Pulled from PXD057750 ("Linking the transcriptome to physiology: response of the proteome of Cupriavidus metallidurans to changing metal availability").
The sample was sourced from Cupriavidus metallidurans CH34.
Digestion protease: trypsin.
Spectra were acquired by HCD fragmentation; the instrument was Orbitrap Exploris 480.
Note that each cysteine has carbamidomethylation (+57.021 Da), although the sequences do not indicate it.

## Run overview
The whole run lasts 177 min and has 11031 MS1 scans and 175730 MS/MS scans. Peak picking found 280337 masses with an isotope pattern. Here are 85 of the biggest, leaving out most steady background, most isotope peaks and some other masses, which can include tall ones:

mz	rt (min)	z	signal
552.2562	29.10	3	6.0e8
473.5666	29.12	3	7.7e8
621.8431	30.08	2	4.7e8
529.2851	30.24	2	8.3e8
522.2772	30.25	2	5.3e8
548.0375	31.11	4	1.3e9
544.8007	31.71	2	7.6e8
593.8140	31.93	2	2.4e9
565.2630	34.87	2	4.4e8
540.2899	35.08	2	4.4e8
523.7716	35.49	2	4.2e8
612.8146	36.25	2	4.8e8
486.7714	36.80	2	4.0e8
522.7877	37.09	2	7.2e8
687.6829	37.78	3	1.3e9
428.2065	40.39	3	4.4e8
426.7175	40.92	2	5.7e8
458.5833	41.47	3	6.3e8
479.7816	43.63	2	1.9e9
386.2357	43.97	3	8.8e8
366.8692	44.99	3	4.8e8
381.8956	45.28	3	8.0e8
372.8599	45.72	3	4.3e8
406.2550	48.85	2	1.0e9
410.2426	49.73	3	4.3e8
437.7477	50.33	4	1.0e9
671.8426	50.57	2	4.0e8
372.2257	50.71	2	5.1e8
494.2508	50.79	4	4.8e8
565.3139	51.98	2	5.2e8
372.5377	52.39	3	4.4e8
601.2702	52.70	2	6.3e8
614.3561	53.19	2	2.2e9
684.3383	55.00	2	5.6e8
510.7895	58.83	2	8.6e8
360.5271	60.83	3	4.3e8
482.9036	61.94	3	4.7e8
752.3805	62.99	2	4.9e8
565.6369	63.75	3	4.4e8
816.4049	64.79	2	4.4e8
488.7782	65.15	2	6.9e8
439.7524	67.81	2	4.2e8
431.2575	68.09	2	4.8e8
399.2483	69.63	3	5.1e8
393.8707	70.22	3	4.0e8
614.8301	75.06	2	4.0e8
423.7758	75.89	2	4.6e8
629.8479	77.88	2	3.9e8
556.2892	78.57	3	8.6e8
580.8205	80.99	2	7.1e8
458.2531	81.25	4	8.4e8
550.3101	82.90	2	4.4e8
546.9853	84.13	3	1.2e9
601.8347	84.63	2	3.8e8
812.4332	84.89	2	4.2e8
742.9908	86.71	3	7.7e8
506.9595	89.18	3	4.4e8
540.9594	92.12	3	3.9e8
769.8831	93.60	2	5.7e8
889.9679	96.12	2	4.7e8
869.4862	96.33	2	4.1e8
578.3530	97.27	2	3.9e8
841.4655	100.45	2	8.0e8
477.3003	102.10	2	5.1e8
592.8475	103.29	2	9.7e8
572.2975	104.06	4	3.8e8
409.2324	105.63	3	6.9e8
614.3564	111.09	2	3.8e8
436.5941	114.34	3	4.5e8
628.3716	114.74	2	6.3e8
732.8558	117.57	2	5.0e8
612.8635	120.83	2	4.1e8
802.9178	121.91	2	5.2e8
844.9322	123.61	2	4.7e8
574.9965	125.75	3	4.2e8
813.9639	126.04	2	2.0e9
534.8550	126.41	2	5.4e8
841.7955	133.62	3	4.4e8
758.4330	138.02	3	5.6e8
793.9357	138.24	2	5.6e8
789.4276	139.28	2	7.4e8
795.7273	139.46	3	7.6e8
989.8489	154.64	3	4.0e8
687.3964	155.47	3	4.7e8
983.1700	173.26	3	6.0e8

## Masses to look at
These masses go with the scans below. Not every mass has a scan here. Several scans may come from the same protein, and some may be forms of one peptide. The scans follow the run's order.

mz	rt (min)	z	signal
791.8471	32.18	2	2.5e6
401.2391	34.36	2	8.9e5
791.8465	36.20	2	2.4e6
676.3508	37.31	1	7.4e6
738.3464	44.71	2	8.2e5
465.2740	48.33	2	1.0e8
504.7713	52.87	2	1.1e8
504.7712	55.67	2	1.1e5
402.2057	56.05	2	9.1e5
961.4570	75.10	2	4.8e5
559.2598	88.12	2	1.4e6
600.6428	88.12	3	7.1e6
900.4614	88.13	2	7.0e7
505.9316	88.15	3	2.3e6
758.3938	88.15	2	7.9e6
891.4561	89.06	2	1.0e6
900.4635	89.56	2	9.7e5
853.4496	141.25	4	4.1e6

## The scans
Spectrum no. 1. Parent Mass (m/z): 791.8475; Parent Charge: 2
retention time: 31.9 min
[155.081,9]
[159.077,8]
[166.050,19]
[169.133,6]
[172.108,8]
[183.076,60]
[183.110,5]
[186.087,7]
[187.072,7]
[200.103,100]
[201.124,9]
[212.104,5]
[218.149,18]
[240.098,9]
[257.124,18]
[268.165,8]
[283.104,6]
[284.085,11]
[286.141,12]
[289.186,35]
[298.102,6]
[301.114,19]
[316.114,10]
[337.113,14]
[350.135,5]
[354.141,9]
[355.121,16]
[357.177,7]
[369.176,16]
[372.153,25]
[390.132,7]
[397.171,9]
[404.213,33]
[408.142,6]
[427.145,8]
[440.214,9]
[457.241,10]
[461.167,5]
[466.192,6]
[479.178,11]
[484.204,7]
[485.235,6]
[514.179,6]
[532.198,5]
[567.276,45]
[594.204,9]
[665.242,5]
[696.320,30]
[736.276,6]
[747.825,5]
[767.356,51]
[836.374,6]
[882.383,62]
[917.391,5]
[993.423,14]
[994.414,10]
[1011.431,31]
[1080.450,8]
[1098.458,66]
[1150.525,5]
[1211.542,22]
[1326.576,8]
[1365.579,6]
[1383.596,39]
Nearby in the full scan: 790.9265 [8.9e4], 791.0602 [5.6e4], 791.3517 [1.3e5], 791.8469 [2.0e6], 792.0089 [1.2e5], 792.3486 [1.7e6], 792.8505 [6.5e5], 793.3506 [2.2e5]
Ion assignments:
- 218.149: y2 +AK
- 289.186: y3 +A
- 404.213: y4 +D
- 567.276: y5 +Y
- 696.320: y6 +E
- 767.356: y7 +A
- 882.383: y8 +N[Deamidated]
- 1011.431: y9 +E
- 1098.458: y10 +S
- 1211.542: y11 +L
- 1326.576: y12 +D
- 1383.596: y13 +G
- 200.103: b2 +AQ
- 257.124: b3 +G
- 372.153: b4 +D
- 485.235: b5 +L
- 201.124: y2-NH3
- 993.423: y9-H2O
- 1080.450: y10-H2O
- 1365.579: y13-H2O
- 183.076: b2-NH3
- 240.098: b3-NH3
- 354.141: b4-H2O
- 355.121: b4-NH3
- 172.108: a2
- 457.241: a5
- 159.077: internal-N[Deamidated]A-CO
- 186.087: internal-QG
- 187.072: internal-N[Deamidated]A
- 286.141: internal-GDL
- 298.102: internal-EN[Deamidated]A-H2O
- 301.114: internal-QGD
- 316.114: internal-EN[Deamidated]A
- 350.135: internal-YDA
- 390.132: internal-EYD-H2O
- 408.142: internal-EYD
- 479.178: internal-N[Deamidated]AEY
Peptide matches:
  AQGDLSEN[Deamidated]AEYDAAK | secure
Protein: Transcription elongation factor GreA (greA, Q1LLA5)

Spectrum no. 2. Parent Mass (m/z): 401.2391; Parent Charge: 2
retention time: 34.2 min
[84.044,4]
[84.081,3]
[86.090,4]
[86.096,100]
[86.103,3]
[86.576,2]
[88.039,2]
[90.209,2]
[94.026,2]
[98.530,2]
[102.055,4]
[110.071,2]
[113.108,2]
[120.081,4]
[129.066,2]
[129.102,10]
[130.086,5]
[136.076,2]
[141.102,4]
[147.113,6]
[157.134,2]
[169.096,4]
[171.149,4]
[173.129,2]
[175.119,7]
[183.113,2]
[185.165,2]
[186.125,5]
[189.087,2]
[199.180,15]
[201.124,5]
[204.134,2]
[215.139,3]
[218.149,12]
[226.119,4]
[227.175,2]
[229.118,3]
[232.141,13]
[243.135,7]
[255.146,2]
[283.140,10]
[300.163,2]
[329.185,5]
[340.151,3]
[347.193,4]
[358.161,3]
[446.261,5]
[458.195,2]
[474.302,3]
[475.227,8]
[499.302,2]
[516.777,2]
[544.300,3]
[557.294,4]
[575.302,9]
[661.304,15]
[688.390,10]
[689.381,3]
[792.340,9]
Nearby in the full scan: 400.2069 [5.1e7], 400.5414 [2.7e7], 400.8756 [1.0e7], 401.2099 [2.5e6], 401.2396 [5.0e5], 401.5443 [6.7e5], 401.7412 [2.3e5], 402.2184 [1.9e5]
Ion assignments:
- 147.113: y1 +K
- 218.149: y2 +A
- 347.193: y3 +E
- 446.261: y4 +V
- 575.302: y5 +E
- 688.390: y6 +L
- 227.175: b2 +IL
- 129.102: y1-H2O
- 130.086: y1-NH3
- 201.124: y2-NH3
- 329.185: y3-H2O
- 557.294: y5-H2O
- 199.180: a2
- 215.139: internal-LE-CO
- 229.118: internal-EV
- 243.135: internal-LE
- 340.151: internal-EVE-H2O
- 358.161: internal-EVE
- 84.044: immonium E-H2O
- 84.081: immonium K-NH3
- 86.096: immonium L/I
- 102.055: immonium E
Peptide matches:
  ILEVEAK | secure
Protein: Transcription elongation factor GreA (greA, Q1LLA5)

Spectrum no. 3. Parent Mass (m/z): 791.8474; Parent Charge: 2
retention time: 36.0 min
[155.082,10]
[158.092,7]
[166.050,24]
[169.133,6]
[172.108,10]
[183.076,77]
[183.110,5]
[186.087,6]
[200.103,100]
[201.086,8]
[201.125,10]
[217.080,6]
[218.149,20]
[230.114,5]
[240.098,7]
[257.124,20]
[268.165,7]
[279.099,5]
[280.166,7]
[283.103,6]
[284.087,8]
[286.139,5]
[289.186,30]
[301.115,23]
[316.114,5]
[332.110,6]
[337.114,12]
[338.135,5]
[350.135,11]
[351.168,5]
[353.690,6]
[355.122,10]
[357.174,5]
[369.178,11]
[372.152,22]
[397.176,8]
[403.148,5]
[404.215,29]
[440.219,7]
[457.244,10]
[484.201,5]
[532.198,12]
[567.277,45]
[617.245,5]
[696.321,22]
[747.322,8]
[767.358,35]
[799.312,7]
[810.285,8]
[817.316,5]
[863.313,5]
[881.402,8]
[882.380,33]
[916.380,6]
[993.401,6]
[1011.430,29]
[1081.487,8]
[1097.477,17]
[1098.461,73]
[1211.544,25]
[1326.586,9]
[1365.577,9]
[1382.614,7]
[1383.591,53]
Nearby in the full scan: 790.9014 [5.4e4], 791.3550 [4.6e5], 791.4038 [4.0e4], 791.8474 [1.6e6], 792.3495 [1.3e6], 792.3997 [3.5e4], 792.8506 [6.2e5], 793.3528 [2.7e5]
The same precursor as scan 1, but 4 min later. Recurring here: scan 1's y6, y7, y8, y9, y10, y11, y12 and y13.
Ion assignments:
- 218.149: y2 +AK
- 289.186: y3 +A
- 404.215: y4 +D
- 567.277: y5 +Y
- 696.321: y6 +E
- 767.358: y7 +A
- 882.380: y8 +N[Deamidated]
- 1011.430: y9 +E
- 1098.461: y10 +S
- 1211.544: y11 +L
- 1326.586: y12 +D
- 1383.591: y13 +G
- 200.103: b2 +AQ
- 257.124: b3 +G
- 372.152: b4 +D
- 201.125: y2-NH3
- 1365.577: y13-H2O
- 747.322: y14-H2O++
- 183.076: b2-NH3
- 240.098: b3-NH3
- 355.122: b4-NH3
- 799.312: b8-NH3
- 172.108: a2
- 158.092: internal-QG-CO
- 186.087: internal-QG
- 201.086: internal-AE
- 217.080: internal-SE
- 279.099: internal-YD
- 286.139: internal-GDL
- 301.115: internal-QGD
- 316.114: internal-EN[Deamidated]A
- 332.110: internal-SEN[Deamidated]
- 350.135: internal-YDA
- 403.148: internal-SEN[Deamidated]A
Peptide matches:
  AQGDLSEN[Deamidated]AEYDAAK | secure
Protein: Transcription elongation factor GreA (greA, Q1LLA5)

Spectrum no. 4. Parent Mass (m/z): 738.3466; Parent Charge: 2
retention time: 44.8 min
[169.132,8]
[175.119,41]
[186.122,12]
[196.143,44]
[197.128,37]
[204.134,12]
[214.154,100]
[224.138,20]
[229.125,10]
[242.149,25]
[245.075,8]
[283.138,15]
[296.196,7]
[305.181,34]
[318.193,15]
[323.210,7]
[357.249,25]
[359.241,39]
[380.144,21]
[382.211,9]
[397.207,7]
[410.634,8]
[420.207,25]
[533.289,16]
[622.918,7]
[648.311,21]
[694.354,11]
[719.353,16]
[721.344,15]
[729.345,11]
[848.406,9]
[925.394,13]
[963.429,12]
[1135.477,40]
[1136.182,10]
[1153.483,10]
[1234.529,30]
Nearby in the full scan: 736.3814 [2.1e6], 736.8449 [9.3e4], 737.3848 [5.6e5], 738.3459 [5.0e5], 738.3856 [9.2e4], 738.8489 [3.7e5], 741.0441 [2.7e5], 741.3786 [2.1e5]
Ion assignments:
- 204.134: y2 +GK
- 305.181: y3 +T
- 420.207: y4 +D
- 533.289: y5 +L
- 648.311: y6 +D
- 719.353: y7 +A
- 848.406: y8 +E
- 963.429: y9 +D
- 1135.477: y11 +GD
- 1234.529: y12 +V
- 242.149: b2 +QI
- 186.122: y2-H2O
- 224.138: b2-H2O
- 323.210: b3-H2O
- 925.394: b9-H2O
- 1153.483: b11-H2O
- 214.154: a2
- 729.345: parent-H2O++
- 245.075: internal-DE
Peptide matches:
  QIVGDDEADLDTGK | secure
Protein: Transcription elongation factor GreA (greA, Q1LLA5)

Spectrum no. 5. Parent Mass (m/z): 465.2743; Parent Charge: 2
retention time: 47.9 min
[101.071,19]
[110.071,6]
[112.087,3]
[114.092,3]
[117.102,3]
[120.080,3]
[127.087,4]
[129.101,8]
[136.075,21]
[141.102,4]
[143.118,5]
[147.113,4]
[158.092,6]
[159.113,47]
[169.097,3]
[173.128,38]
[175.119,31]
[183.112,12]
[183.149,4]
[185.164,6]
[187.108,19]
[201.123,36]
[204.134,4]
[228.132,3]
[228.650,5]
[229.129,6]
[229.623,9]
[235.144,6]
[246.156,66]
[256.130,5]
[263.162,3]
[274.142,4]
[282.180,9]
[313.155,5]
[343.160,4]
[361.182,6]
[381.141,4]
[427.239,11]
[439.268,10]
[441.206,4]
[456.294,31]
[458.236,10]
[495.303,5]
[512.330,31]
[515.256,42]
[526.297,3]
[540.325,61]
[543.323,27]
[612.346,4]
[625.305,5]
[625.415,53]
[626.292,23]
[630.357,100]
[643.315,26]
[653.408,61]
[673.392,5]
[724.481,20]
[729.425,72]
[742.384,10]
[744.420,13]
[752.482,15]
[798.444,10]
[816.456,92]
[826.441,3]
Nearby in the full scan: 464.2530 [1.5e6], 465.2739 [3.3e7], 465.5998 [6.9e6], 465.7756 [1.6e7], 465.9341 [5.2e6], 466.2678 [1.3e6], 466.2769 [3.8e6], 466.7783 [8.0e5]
Ion assignments:
- 175.119: y1 +R
- 246.156: y2 +A
- 456.294: y4 +PI
- 228.650: y4++
- 543.323: y5 +S
- 630.357: y6 +S
- 729.425: y7 +V
- 816.456: y8 +S
- 201.123: b2 +IS
- 158.092: y1-NH3
- 229.129: y2-NH3
- 439.268: y4-NH3
- 526.297: y5-NH3
- 263.162: y5-H2O++
- 612.346: y6-H2O
- 798.444: y8-H2O
- 183.112: b2-H2O
- 282.180: b3-H2O
- 173.128: a2
- 159.113: internal-SV-CO
- 169.097: internal-SV-H2O
- 187.108: internal-SV
- 256.130: internal-SVS-H2O
- 274.142: internal-SVS
- 112.087: immonium R-NH3
Peptide matches:
  ISVSSPIAR | secure
Protein: Transcription elongation factor GreA (greA, Q1LLA5)

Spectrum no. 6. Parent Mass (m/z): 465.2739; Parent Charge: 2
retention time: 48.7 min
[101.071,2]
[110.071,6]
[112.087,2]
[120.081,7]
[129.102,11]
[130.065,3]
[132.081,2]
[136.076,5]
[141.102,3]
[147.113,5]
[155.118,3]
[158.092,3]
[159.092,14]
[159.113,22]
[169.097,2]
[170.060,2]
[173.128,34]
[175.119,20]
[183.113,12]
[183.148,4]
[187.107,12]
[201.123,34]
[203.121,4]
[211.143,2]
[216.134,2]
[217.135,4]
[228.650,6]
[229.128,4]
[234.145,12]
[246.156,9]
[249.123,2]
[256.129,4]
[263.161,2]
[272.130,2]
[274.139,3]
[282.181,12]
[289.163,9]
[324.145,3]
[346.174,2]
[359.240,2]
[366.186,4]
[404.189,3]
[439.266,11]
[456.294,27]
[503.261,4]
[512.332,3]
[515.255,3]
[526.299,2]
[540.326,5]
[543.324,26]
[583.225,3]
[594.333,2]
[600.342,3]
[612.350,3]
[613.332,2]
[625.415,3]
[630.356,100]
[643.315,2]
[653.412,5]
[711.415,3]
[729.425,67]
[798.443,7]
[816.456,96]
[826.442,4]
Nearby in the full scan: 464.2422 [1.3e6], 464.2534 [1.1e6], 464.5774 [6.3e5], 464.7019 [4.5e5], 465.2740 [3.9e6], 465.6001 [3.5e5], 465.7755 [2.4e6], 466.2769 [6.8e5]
The same precursor as scan 5. Shared peaks include that scan's y1, y2, y4, y4++, y5, y6, y7 and y8.
Ion assignments:
- 175.119: y1 +R
- 246.156: y2 +A
- 359.240: y3 +I
- 456.294: y4 +P
- 228.650: y4++
- 543.324: y5 +S
- 630.356: y6 +S
- 729.425: y7 +V
- 816.456: y8 +S
- 201.123: b2 +IS
- 158.092: y1-NH3
- 229.128: y2-NH3
- 439.266: y4-NH3
- 526.299: y5-NH3
- 263.161: y5-H2O++
- 612.350: y6-H2O
- 613.332: y6-NH3
- 711.415: y7-H2O
- 798.443: y8-H2O
- 183.113: b2-H2O
- 282.181: b3-H2O
- 173.128: a2
- 159.113: internal-SV-CO
- 169.097: internal-SV-H2O
- 183.148: internal-PI-CO
- 187.107: internal-SV
- 211.143: internal-PI
- 256.129: internal-SVS-H2O
- 274.139: internal-SVS
- 112.087: immonium R-NH3
Peptide matches:
  ISVSSPIAR | secure
Protein: Transcription elongation factor GreA (greA, Q1LLA5)

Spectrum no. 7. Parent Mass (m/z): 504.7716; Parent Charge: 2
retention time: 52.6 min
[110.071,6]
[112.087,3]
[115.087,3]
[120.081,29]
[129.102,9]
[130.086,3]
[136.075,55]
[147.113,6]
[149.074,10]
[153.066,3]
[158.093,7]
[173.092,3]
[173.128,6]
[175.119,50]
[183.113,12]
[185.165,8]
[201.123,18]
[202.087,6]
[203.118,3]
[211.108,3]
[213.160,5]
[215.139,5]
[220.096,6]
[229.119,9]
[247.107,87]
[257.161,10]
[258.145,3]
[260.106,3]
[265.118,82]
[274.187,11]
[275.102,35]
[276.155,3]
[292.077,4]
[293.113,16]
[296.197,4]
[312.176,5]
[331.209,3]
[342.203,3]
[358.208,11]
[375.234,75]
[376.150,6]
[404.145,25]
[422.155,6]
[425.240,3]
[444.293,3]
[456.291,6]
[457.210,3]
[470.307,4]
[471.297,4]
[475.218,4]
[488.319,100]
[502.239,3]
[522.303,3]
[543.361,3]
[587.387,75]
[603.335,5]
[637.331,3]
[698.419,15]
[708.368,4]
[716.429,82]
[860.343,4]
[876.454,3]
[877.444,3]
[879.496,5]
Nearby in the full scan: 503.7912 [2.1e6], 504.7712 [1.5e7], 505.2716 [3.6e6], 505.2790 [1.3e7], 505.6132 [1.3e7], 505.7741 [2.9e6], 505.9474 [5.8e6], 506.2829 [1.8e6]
Ion assignments:
- 175.119: y1 +R
- 274.187: y2 +V
- 375.234: y3 +T
- 488.319: y4 +I
- 587.387: y5 +V
- 716.429: y6 +E
- 879.496: y7 +Y
- 293.113: b2 +EY
- 422.155: b3 +E
- 158.093: y1-NH3
- 257.161: y2-NH3
- 358.208: y3-NH3
- 470.307: y4-H2O
- 471.297: y4-NH3
- 698.419: y6-H2O
- 275.102: b2-H2O
- 404.145: b3-H2O
- 265.118: a2
- 173.128: internal-TV-CO
- 183.113: internal-TV-H2O
- 185.165: internal-VI-CO
- 201.123: internal-TV
- 211.108: internal-EV-H2O
- 213.160: internal-VI
- 215.139: internal-IT
- 229.119: internal-EV
- 342.203: internal-EVI
- 112.087: immonium R-NH3
- 136.075: immonium Y
Peptide matches:
  EYEVITVR | secure
Protein: Transcription elongation factor GreA (greA, Q1LLA5)

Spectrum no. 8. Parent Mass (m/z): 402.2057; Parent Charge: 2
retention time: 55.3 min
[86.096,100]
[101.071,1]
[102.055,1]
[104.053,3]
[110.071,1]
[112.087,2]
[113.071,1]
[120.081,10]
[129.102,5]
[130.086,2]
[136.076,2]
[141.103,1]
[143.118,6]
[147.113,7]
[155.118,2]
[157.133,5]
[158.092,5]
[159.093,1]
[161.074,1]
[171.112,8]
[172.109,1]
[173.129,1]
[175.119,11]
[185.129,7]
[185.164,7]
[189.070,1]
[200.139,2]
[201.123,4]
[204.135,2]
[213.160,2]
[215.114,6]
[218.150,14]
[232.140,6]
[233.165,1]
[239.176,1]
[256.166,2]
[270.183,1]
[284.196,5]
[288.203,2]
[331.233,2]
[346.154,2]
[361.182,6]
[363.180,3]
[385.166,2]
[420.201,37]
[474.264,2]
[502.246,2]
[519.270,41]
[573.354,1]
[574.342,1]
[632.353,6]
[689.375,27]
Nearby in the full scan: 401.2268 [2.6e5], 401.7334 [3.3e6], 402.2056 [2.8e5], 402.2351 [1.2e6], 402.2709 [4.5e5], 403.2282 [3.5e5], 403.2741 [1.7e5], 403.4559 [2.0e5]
Ion assignments:
- 175.119: y1 +R
- 232.140: y2 +G
- 361.182: y3 +E
- 474.264: y4 +I
- 158.092: y1-NH3
- 215.114: y2-NH3
- 86.096: immonium L/I
- 101.071: immonium Q
- 102.055: immonium E
- 112.087: immonium R-NH3
- 120.081: immonium F
- 159.093: y1-NH3 13C
Peptide matches:
  [Gln->pyro-Glu]-QAFIEGR | uncertain
Protein: Transcription elongation factor GreA (greA, Q1LLA5), if the peptide is right

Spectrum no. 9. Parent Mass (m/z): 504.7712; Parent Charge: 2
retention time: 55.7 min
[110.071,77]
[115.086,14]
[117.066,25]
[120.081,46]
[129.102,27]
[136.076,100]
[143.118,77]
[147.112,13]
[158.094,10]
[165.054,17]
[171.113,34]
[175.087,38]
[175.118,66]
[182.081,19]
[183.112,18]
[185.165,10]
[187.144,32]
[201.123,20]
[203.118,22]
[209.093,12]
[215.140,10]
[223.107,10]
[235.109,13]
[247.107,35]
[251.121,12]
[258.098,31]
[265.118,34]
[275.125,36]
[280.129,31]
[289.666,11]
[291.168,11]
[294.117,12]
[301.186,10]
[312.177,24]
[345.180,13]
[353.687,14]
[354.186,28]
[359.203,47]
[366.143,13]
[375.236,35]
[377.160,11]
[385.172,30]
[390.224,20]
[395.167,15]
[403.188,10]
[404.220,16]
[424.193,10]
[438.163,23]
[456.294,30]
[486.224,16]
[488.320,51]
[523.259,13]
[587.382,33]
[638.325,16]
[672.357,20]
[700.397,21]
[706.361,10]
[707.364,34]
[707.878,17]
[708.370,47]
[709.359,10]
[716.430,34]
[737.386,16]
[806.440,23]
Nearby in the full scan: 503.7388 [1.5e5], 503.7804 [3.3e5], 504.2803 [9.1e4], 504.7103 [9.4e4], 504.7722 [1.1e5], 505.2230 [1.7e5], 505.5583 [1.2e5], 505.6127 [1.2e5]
The same precursor as scan 7, but 3 min later. The peaks in common include that scan's y1, y3, y4, y5 and y6.
Ion assignments:
- 175.118: y1 +R
- 375.236: y3 +TV
- 488.320: y4 +I
- 587.382: y5 +V
- 716.430: y6 +E
- 158.094: y1-NH3
- 265.118: a2
- 136.076: immonium Y
Peptide matches:
  EYEVITVR | secure
Protein: Transcription elongation factor GreA (greA, Q1LLA5)

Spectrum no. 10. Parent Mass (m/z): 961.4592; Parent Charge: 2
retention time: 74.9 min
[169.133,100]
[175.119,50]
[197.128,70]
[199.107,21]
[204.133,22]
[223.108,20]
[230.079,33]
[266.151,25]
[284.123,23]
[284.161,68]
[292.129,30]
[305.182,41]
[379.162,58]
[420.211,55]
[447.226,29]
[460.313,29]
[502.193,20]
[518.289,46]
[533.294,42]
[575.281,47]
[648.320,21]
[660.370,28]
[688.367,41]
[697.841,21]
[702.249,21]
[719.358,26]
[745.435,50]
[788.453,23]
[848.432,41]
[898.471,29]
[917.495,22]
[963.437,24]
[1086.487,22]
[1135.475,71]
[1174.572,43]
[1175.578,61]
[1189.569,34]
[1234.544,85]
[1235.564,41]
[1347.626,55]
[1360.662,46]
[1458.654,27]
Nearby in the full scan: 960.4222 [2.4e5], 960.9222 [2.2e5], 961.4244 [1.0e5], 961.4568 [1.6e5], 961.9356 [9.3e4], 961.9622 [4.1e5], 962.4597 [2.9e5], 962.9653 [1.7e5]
Relative to scan 4, this peptide measures about 446.23 Da heavier. Shared peaks include scan 4's y2, y3, y4, y5, y6, y7, y11 and y12. Moved by the same mass: that scan's b2 to 688.367 (b6 here).
Ion assignments:
- 204.133: y2 +GK
- 305.182: y3 +T
- 420.211: y4 +D
- 533.294: y5 +L
- 648.320: y6 +D
- 719.358: y7 +A
- 1135.475: y11
- 1234.544: y12 +V
- 1347.626: y13 +I
- 197.128: b2 +PV
- 284.161: b3 +S
- 447.226: b4 +Y
- 575.281: b5 +Q
- 688.367: b6 +I
- 1458.654: y14-NH3
- 266.151: b3-H2O
- 169.133: a2
- 660.370: a6
- 292.129: internal-YQ
- 379.162: internal-SYQ
Peptide matches:
  PVSYQIVGDDEADLDTGK | secure
Protein: Transcription elongation factor GreA (greA, Q1LLA5)

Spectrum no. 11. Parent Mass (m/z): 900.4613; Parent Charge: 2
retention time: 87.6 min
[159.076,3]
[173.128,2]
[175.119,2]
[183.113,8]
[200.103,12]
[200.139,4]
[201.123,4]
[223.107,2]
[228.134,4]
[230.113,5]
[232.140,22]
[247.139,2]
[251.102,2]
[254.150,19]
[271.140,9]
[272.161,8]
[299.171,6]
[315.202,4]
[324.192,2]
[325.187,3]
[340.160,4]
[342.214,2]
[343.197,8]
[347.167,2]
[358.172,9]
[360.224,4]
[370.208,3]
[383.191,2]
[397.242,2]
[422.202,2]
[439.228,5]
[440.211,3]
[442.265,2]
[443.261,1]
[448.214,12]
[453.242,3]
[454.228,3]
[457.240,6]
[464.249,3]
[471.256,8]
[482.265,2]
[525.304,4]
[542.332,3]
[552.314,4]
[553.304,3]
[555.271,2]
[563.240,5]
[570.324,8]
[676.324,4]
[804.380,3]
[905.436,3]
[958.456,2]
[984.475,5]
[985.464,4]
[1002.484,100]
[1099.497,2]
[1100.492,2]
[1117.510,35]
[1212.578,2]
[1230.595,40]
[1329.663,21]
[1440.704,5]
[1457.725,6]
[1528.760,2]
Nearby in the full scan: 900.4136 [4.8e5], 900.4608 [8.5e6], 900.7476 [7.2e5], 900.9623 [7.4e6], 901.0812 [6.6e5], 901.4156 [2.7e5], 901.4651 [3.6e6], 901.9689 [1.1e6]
Ion assignments:
- 175.119: y1 +R
- 232.140: y2 +G
- 347.167: y3 +D
- 448.214: y4 +T
- 563.240: y5 +D
- 676.324: y6 +L
- 804.380: y7 +Q
- 905.436: y8 +T
- 1002.484: y9 +P
- 1117.510: y10 +D
- 1230.595: y11 +I
- 1329.663: y12 +V
- 1457.725: y13 +Q
- 1528.760: y14 +A
- 201.123: b2 +LS
- 272.161: b3 +A
- 343.197: b4 +A
- 471.256: b5 +Q
- 570.324: b6 +V
- 984.475: y9-H2O
- 985.464: y9-NH3
- 1099.497: y10-H2O
- 1100.492: y10-NH3
- 1212.578: y11-H2O
- 1440.704: y13-NH3
- 183.113: b2-H2O
- 254.150: b3-H2O
- 325.187: b4-H2O
- 453.242: b5-H2O
- 454.228: b5-NH3
- 552.314: b6-H2O
- 173.128: a2
- 315.202: a4
- 443.261: a5
- 542.332: a6
- 159.076: internal-SA
- 200.103: internal-AQ
- 200.139: internal-QV-CO
- 228.134: internal-QV
- 230.113: internal-TQ
- 271.140: internal-AAQ
- 299.171: internal-AQV
- 358.172: internal-SAAQ
- 370.208: internal-AAQV
Peptide matches:
  LSAAQVIDPTQLDTDGR | secure
Protein: Transcription elongation factor GreA (greA, Q1LLA5)

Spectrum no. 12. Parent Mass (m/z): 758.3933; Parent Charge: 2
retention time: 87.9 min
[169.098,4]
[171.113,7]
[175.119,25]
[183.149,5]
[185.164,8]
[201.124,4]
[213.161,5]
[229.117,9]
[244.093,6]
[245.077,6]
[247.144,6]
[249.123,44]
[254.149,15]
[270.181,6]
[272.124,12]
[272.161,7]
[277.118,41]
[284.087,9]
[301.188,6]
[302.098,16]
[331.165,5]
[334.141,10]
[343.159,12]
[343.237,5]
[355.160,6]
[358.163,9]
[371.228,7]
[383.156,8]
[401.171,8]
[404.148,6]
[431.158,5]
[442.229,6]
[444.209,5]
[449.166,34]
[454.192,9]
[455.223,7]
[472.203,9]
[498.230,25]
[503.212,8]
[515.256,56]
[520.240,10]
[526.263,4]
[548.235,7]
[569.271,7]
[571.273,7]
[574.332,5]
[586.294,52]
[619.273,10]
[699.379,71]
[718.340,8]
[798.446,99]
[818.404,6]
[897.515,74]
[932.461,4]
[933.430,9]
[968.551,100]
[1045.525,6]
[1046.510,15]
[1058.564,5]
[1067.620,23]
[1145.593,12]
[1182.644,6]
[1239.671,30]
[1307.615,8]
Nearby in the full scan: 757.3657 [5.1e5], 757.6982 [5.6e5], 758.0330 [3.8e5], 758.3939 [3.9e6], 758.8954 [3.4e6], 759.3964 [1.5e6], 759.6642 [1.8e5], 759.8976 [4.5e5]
Ion assignments:
- 175.119: y1 +R
- 515.256: y5
- 586.294: y6 +A
- 699.379: y7 +L
- 798.446: y8 +V
- 897.515: y9 +V
- 968.551: y10 +A
- 1067.620: y11 +V
- 1182.644: y12 +D
- 1239.671: y13 +G
- 277.118: b2 +FE
- 334.141: b3 +G
- 449.166: b4 +D
- 548.235: b5 +V
- 619.273: b6 +A
- 718.340: b7 +V
- 498.230: y5-NH3
- 569.271: y6-NH3
- 431.158: b4-H2O
- 249.123: a2
- 520.240: a5
- 169.098: internal-AP
- 171.113: internal-VA
- 185.164: internal-VL-CO
- 213.161: internal-VL
- 244.093: internal-GGE
- 270.181: internal-VAV
- 272.124: internal-GDV
- 284.087: internal-EGD-H2O
- 302.098: internal-EGD
- 343.159: internal-GDVA
Peptide matches:
  FEGDVAVVLAPGGER | secure
Protein: Transcription elongation factor GreA (greA, Q1LLA5)

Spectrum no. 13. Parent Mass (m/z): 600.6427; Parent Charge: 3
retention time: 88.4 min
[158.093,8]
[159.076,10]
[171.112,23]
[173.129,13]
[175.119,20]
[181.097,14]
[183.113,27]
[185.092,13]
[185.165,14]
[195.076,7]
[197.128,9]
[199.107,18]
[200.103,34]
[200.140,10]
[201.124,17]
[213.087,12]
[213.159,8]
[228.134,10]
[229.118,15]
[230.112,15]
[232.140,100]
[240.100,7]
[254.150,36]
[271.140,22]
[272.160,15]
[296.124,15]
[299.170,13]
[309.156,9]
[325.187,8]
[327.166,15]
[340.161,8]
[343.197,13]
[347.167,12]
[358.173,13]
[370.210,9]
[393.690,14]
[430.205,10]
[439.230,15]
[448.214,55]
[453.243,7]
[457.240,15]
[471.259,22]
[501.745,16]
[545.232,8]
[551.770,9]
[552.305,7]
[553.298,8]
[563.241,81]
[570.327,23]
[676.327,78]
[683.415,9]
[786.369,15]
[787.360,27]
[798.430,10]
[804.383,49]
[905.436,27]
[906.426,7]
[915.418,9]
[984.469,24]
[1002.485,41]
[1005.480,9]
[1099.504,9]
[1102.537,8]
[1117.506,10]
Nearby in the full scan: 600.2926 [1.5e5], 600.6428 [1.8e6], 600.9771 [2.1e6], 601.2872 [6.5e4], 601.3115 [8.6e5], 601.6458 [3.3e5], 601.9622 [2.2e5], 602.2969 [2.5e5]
The same neutral mass as scan 11, in a different charge state. The peaks in common include that scan's y3, y4, y5, y6, y7, y8, y9 and y10.
Ion assignments:
- 175.119: y1 +R
- 232.140: y2 +G
- 347.167: y3 +D
- 448.214: y4 +T
- 563.241: y5 +D
- 676.327: y6 +L
- 804.383: y7 +Q
- 905.436: y8 +T
- 1002.485: y9 +P
- 501.745: y9++
- 1117.506: y10 +D
- 201.124: b2 +LS
- 272.160: b3 +A
- 343.197: b4 +A
- 471.259: b5 +Q
- 570.327: b6 +V
- 683.415: b7 +I
- 798.430: b8 +D
- 158.093: y1-NH3
- 430.205: y4-H2O
- 545.232: y5-H2O
- 786.369: y7-H2O
- 787.360: y7-NH3
- 393.690: y7-H2O++
- 984.469: y9-H2O
- 1099.504: y10-H2O
- 183.113: b2-H2O
- 254.150: b3-H2O
- 325.187: b4-H2O
- 453.243: b5-H2O
- 553.298: b6-NH3
- 173.129: a2
- 159.076: internal-SA
- 171.112: internal-PT-CO
- 181.097: internal-PT-H2O
- 185.092: internal-DP-CO
- 185.165: internal-VI-CO
- 199.107: internal-PT
- 200.103: internal-AQ
- 200.140: internal-QV-CO
- 213.087: internal-DP
- 213.159: internal-VI
- 228.134: internal-QV
- 229.118: internal-ID
- 230.112: internal-TQ
- 271.140: internal-AAQ
- 299.170: internal-AQV
- 309.156: internal-PTQ-H2O
- 327.166: internal-PTQ
- 358.173: internal-SAAQ
- 370.210: internal-AAQV
Peptide matches:
  LSAAQVIDPTQLDTDGR | secure
Protein: Transcription elongation factor GreA (greA, Q1LLA5)

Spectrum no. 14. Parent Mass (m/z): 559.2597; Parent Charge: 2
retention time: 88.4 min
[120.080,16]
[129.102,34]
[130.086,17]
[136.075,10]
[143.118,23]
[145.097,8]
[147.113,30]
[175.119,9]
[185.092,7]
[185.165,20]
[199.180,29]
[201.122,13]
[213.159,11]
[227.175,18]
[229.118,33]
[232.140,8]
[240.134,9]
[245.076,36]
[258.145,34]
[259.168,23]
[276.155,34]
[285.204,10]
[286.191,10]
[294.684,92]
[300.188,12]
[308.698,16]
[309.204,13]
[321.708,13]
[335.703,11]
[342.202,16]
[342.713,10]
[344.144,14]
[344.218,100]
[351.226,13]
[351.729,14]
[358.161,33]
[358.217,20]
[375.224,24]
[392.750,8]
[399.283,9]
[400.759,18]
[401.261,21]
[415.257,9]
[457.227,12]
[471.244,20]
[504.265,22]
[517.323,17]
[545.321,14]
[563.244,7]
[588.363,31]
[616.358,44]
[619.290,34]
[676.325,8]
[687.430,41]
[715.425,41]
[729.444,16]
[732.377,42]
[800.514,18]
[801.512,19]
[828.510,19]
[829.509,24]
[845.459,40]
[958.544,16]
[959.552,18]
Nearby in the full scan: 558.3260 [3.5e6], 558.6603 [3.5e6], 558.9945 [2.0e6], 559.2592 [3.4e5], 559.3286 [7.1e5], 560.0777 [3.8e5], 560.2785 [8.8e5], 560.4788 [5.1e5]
Relative to scan 13, this peptide measures about 682.40 Da lighter. The two peak together, so the shorter may have broken off the longer in the ion source. The peaks in common include that scan's y1, y2, y5 and y6.
Ion assignments:
- 175.119: y1 +R
- 232.140: y2 +G
- 563.244: y5 +DTD
- 676.325: y6 +L
- 185.092: a2
Peptide matches:
  DPTQLDTDGR | uncertain
Protein: Transcription elongation factor GreA (greA, Q1LLA5), if the peptide is right

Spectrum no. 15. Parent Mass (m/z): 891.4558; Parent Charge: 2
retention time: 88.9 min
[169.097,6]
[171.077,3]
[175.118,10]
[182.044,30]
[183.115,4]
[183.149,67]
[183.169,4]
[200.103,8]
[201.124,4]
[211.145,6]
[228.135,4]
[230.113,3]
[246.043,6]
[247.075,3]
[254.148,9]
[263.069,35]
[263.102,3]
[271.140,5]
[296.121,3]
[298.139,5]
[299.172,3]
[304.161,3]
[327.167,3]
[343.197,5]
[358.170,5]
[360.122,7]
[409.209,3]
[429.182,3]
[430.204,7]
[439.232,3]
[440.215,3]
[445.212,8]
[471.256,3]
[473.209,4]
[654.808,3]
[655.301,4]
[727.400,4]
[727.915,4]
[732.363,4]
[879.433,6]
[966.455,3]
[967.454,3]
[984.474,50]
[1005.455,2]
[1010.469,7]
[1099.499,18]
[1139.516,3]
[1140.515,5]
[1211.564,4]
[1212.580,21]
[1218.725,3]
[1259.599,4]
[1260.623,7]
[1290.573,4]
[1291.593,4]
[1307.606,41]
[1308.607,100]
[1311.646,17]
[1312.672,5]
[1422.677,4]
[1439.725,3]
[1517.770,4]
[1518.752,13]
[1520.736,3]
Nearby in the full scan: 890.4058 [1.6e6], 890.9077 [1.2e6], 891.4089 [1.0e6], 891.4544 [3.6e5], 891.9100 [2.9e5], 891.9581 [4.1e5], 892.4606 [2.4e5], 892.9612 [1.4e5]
Against scan 13, this peptide measures about 18.01 Da lighter. Recurring here: that scan's b2, b4, b5 and y1. Moved by the same mass: scan 13's y4 to 430.204, y9 to 984.474, y10 to 1099.499.
Ion assignments:
- 175.118: y1 +R
- 430.204: y4 +T[Dehydrated]DG
- 984.474: y9
- 1099.499: y10 +D
- 1212.580: y11 +I
- 1311.646: y12 +V
- 1439.725: y13 +Q
- 201.124: b2 +LS
- 343.197: b4 +AA
- 471.256: b5 +Q
- 966.455: y9-H2O
- 967.454: y9-NH3
- 1422.677: y13-NH3
- 183.115: b2-H2O
- 254.148: b3-H2O
- 230.113: internal-SAA
- 271.140: internal-AAQ
- 299.172: internal-AQV
- 327.167: internal-PTQ
- 358.170: internal-SAAQ
- 440.215: internal-QLDT[Dehydrated]
Peptide matches:
  LSAAQVIDPTQLDT[Dehydrated]DGR | uncertain
  LSAAQVIDPTQLDTD[Dehydrated]GR | outside chance
Same sequence; the site is what is uncertain.
Protein: Transcription elongation factor GreA (greA, Q1LLA5)

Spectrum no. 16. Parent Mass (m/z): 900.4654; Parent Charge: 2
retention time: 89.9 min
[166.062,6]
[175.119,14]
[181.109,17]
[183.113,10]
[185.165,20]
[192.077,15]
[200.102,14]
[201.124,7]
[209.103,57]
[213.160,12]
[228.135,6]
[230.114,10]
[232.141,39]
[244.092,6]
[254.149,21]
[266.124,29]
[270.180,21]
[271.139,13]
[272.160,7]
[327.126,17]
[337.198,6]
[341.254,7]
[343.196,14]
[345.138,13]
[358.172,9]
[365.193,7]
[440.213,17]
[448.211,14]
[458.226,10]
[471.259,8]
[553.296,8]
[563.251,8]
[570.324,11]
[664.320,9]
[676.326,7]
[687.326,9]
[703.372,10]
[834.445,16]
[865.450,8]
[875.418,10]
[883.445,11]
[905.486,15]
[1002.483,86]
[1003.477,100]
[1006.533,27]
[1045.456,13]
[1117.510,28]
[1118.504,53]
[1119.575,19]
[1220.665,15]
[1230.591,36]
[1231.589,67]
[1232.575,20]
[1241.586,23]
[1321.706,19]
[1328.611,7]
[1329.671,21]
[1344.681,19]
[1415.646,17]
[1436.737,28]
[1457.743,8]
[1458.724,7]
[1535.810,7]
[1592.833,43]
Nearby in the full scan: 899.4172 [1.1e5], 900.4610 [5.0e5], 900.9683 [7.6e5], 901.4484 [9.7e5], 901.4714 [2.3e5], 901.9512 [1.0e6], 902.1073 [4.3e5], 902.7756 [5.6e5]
The same precursor as scan 11, but 2 min later. The peaks in common include that scan's y1, y2, y4, y6, y9, y10, y11 and y12.
Ion assignments:
- 175.119: y1 +R
- 232.141: y2 +G
- 448.211: y4 +TD
- 676.326: y6 +LD
- 1002.483: y9 +PTQ
- 1117.510: y10 +D
- 1230.591: y11 +I
- 1329.671: y12 +V
- 201.124: b2 +LS
- 272.160: b3 +A
- 343.196: b4 +A
- 471.259: b5 +Q
- 570.324: b6 +V
- 183.113: b2-H2O
- 254.149: b3-H2O
- 553.296: b6-NH3
- 1436.737: b14-NH3
- 230.114: internal-SAA
- 271.139: internal-AAQ
- 358.172: internal-SAAQ
- 458.226: internal-TQLD
Peptide matches:
  LSAAQVIDPTQLDTDGR | probable
Protein: Transcription elongation factor GreA (greA, Q1LLA5)

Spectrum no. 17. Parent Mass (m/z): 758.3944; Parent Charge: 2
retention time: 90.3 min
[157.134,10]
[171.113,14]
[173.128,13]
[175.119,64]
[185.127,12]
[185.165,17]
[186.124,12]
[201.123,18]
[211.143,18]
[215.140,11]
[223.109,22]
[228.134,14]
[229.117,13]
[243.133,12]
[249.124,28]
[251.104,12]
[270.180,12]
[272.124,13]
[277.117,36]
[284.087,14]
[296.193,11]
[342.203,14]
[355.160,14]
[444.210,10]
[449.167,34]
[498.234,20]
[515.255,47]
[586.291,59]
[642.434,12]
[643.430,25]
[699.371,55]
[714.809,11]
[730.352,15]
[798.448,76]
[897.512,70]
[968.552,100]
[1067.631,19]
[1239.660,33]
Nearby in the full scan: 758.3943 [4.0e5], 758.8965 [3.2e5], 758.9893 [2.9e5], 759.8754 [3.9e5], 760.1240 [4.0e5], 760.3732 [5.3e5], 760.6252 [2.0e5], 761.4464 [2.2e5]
The same precursor as scan 12, but 2 min later. The peaks in common include scan 12's y5, y6, y7, y8, y9, y10, y11 and y13.
Ion assignments:
- 175.119: y1 +R
- 515.255: y5
- 586.291: y6 +A
- 699.371: y7 +L
- 798.448: y8 +V
- 897.512: y9 +V
- 968.552: y10 +A
- 1067.631: y11 +V
- 1239.660: y13 +GD
- 277.117: b2 +FE
- 449.167: b4 +GD
- 498.234: y5-NH3
- 249.124: a2
- 157.134: internal-LA-CO
- 171.113: internal-VA
- 185.127: internal-LA
- 270.180: internal-VAV
- 272.124: internal-GDV
Peptide matches:
  FEGDVAVVLAPGGER | secure
Protein: Transcription elongation factor GreA (greA, Q1LLA5)

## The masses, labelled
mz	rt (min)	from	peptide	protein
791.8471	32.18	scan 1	AQGDLSEN[Deamidated]AEYDAAK	greA
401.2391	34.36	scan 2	ILEVEAK	greA
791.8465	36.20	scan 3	AQGDLSEN[Deamidated]AEYDAAK	greA
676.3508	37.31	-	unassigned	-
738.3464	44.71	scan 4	QIVGDDEADLDTGK	greA
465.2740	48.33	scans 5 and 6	ISVSSPIAR	greA
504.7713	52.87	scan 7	EYEVITVR	greA
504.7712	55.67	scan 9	EYEVITVR	greA
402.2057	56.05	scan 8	[Gln->pyro-Glu]-QAFIEGR (uncertain)	greA, if the peptide is right
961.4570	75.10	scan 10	PVSYQIVGDDEADLDTGK	greA
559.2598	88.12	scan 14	DPTQLDTDGR (uncertain)	greA, if the peptide is right
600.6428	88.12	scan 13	LSAAQVIDPTQLDTDGR	greA
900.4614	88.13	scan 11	LSAAQVIDPTQLDTDGR	greA
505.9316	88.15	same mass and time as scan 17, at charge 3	FEGDVAVVLAPGGER	greA
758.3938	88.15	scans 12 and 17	FEGDVAVVLAPGGER	greA
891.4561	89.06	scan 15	LSAAQVIDPTQLDT[Dehydrated]DGR (site uncertain)	greA
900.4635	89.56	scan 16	LSAAQVIDPTQLDTDGR	greA
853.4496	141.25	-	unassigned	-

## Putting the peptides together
- Scans 1, 2, 3, 4, 5, 6, 7, 9, 10, 11, 12, 13, 15, 16 and 17: 8 peptides of Transcription elongation factor GreA (greA, Q1LLA5). These scans cover residues 53-67, 77-100, 117-143 and 149-171 of its 173 residues. Scans 8 and 14 may belong here too.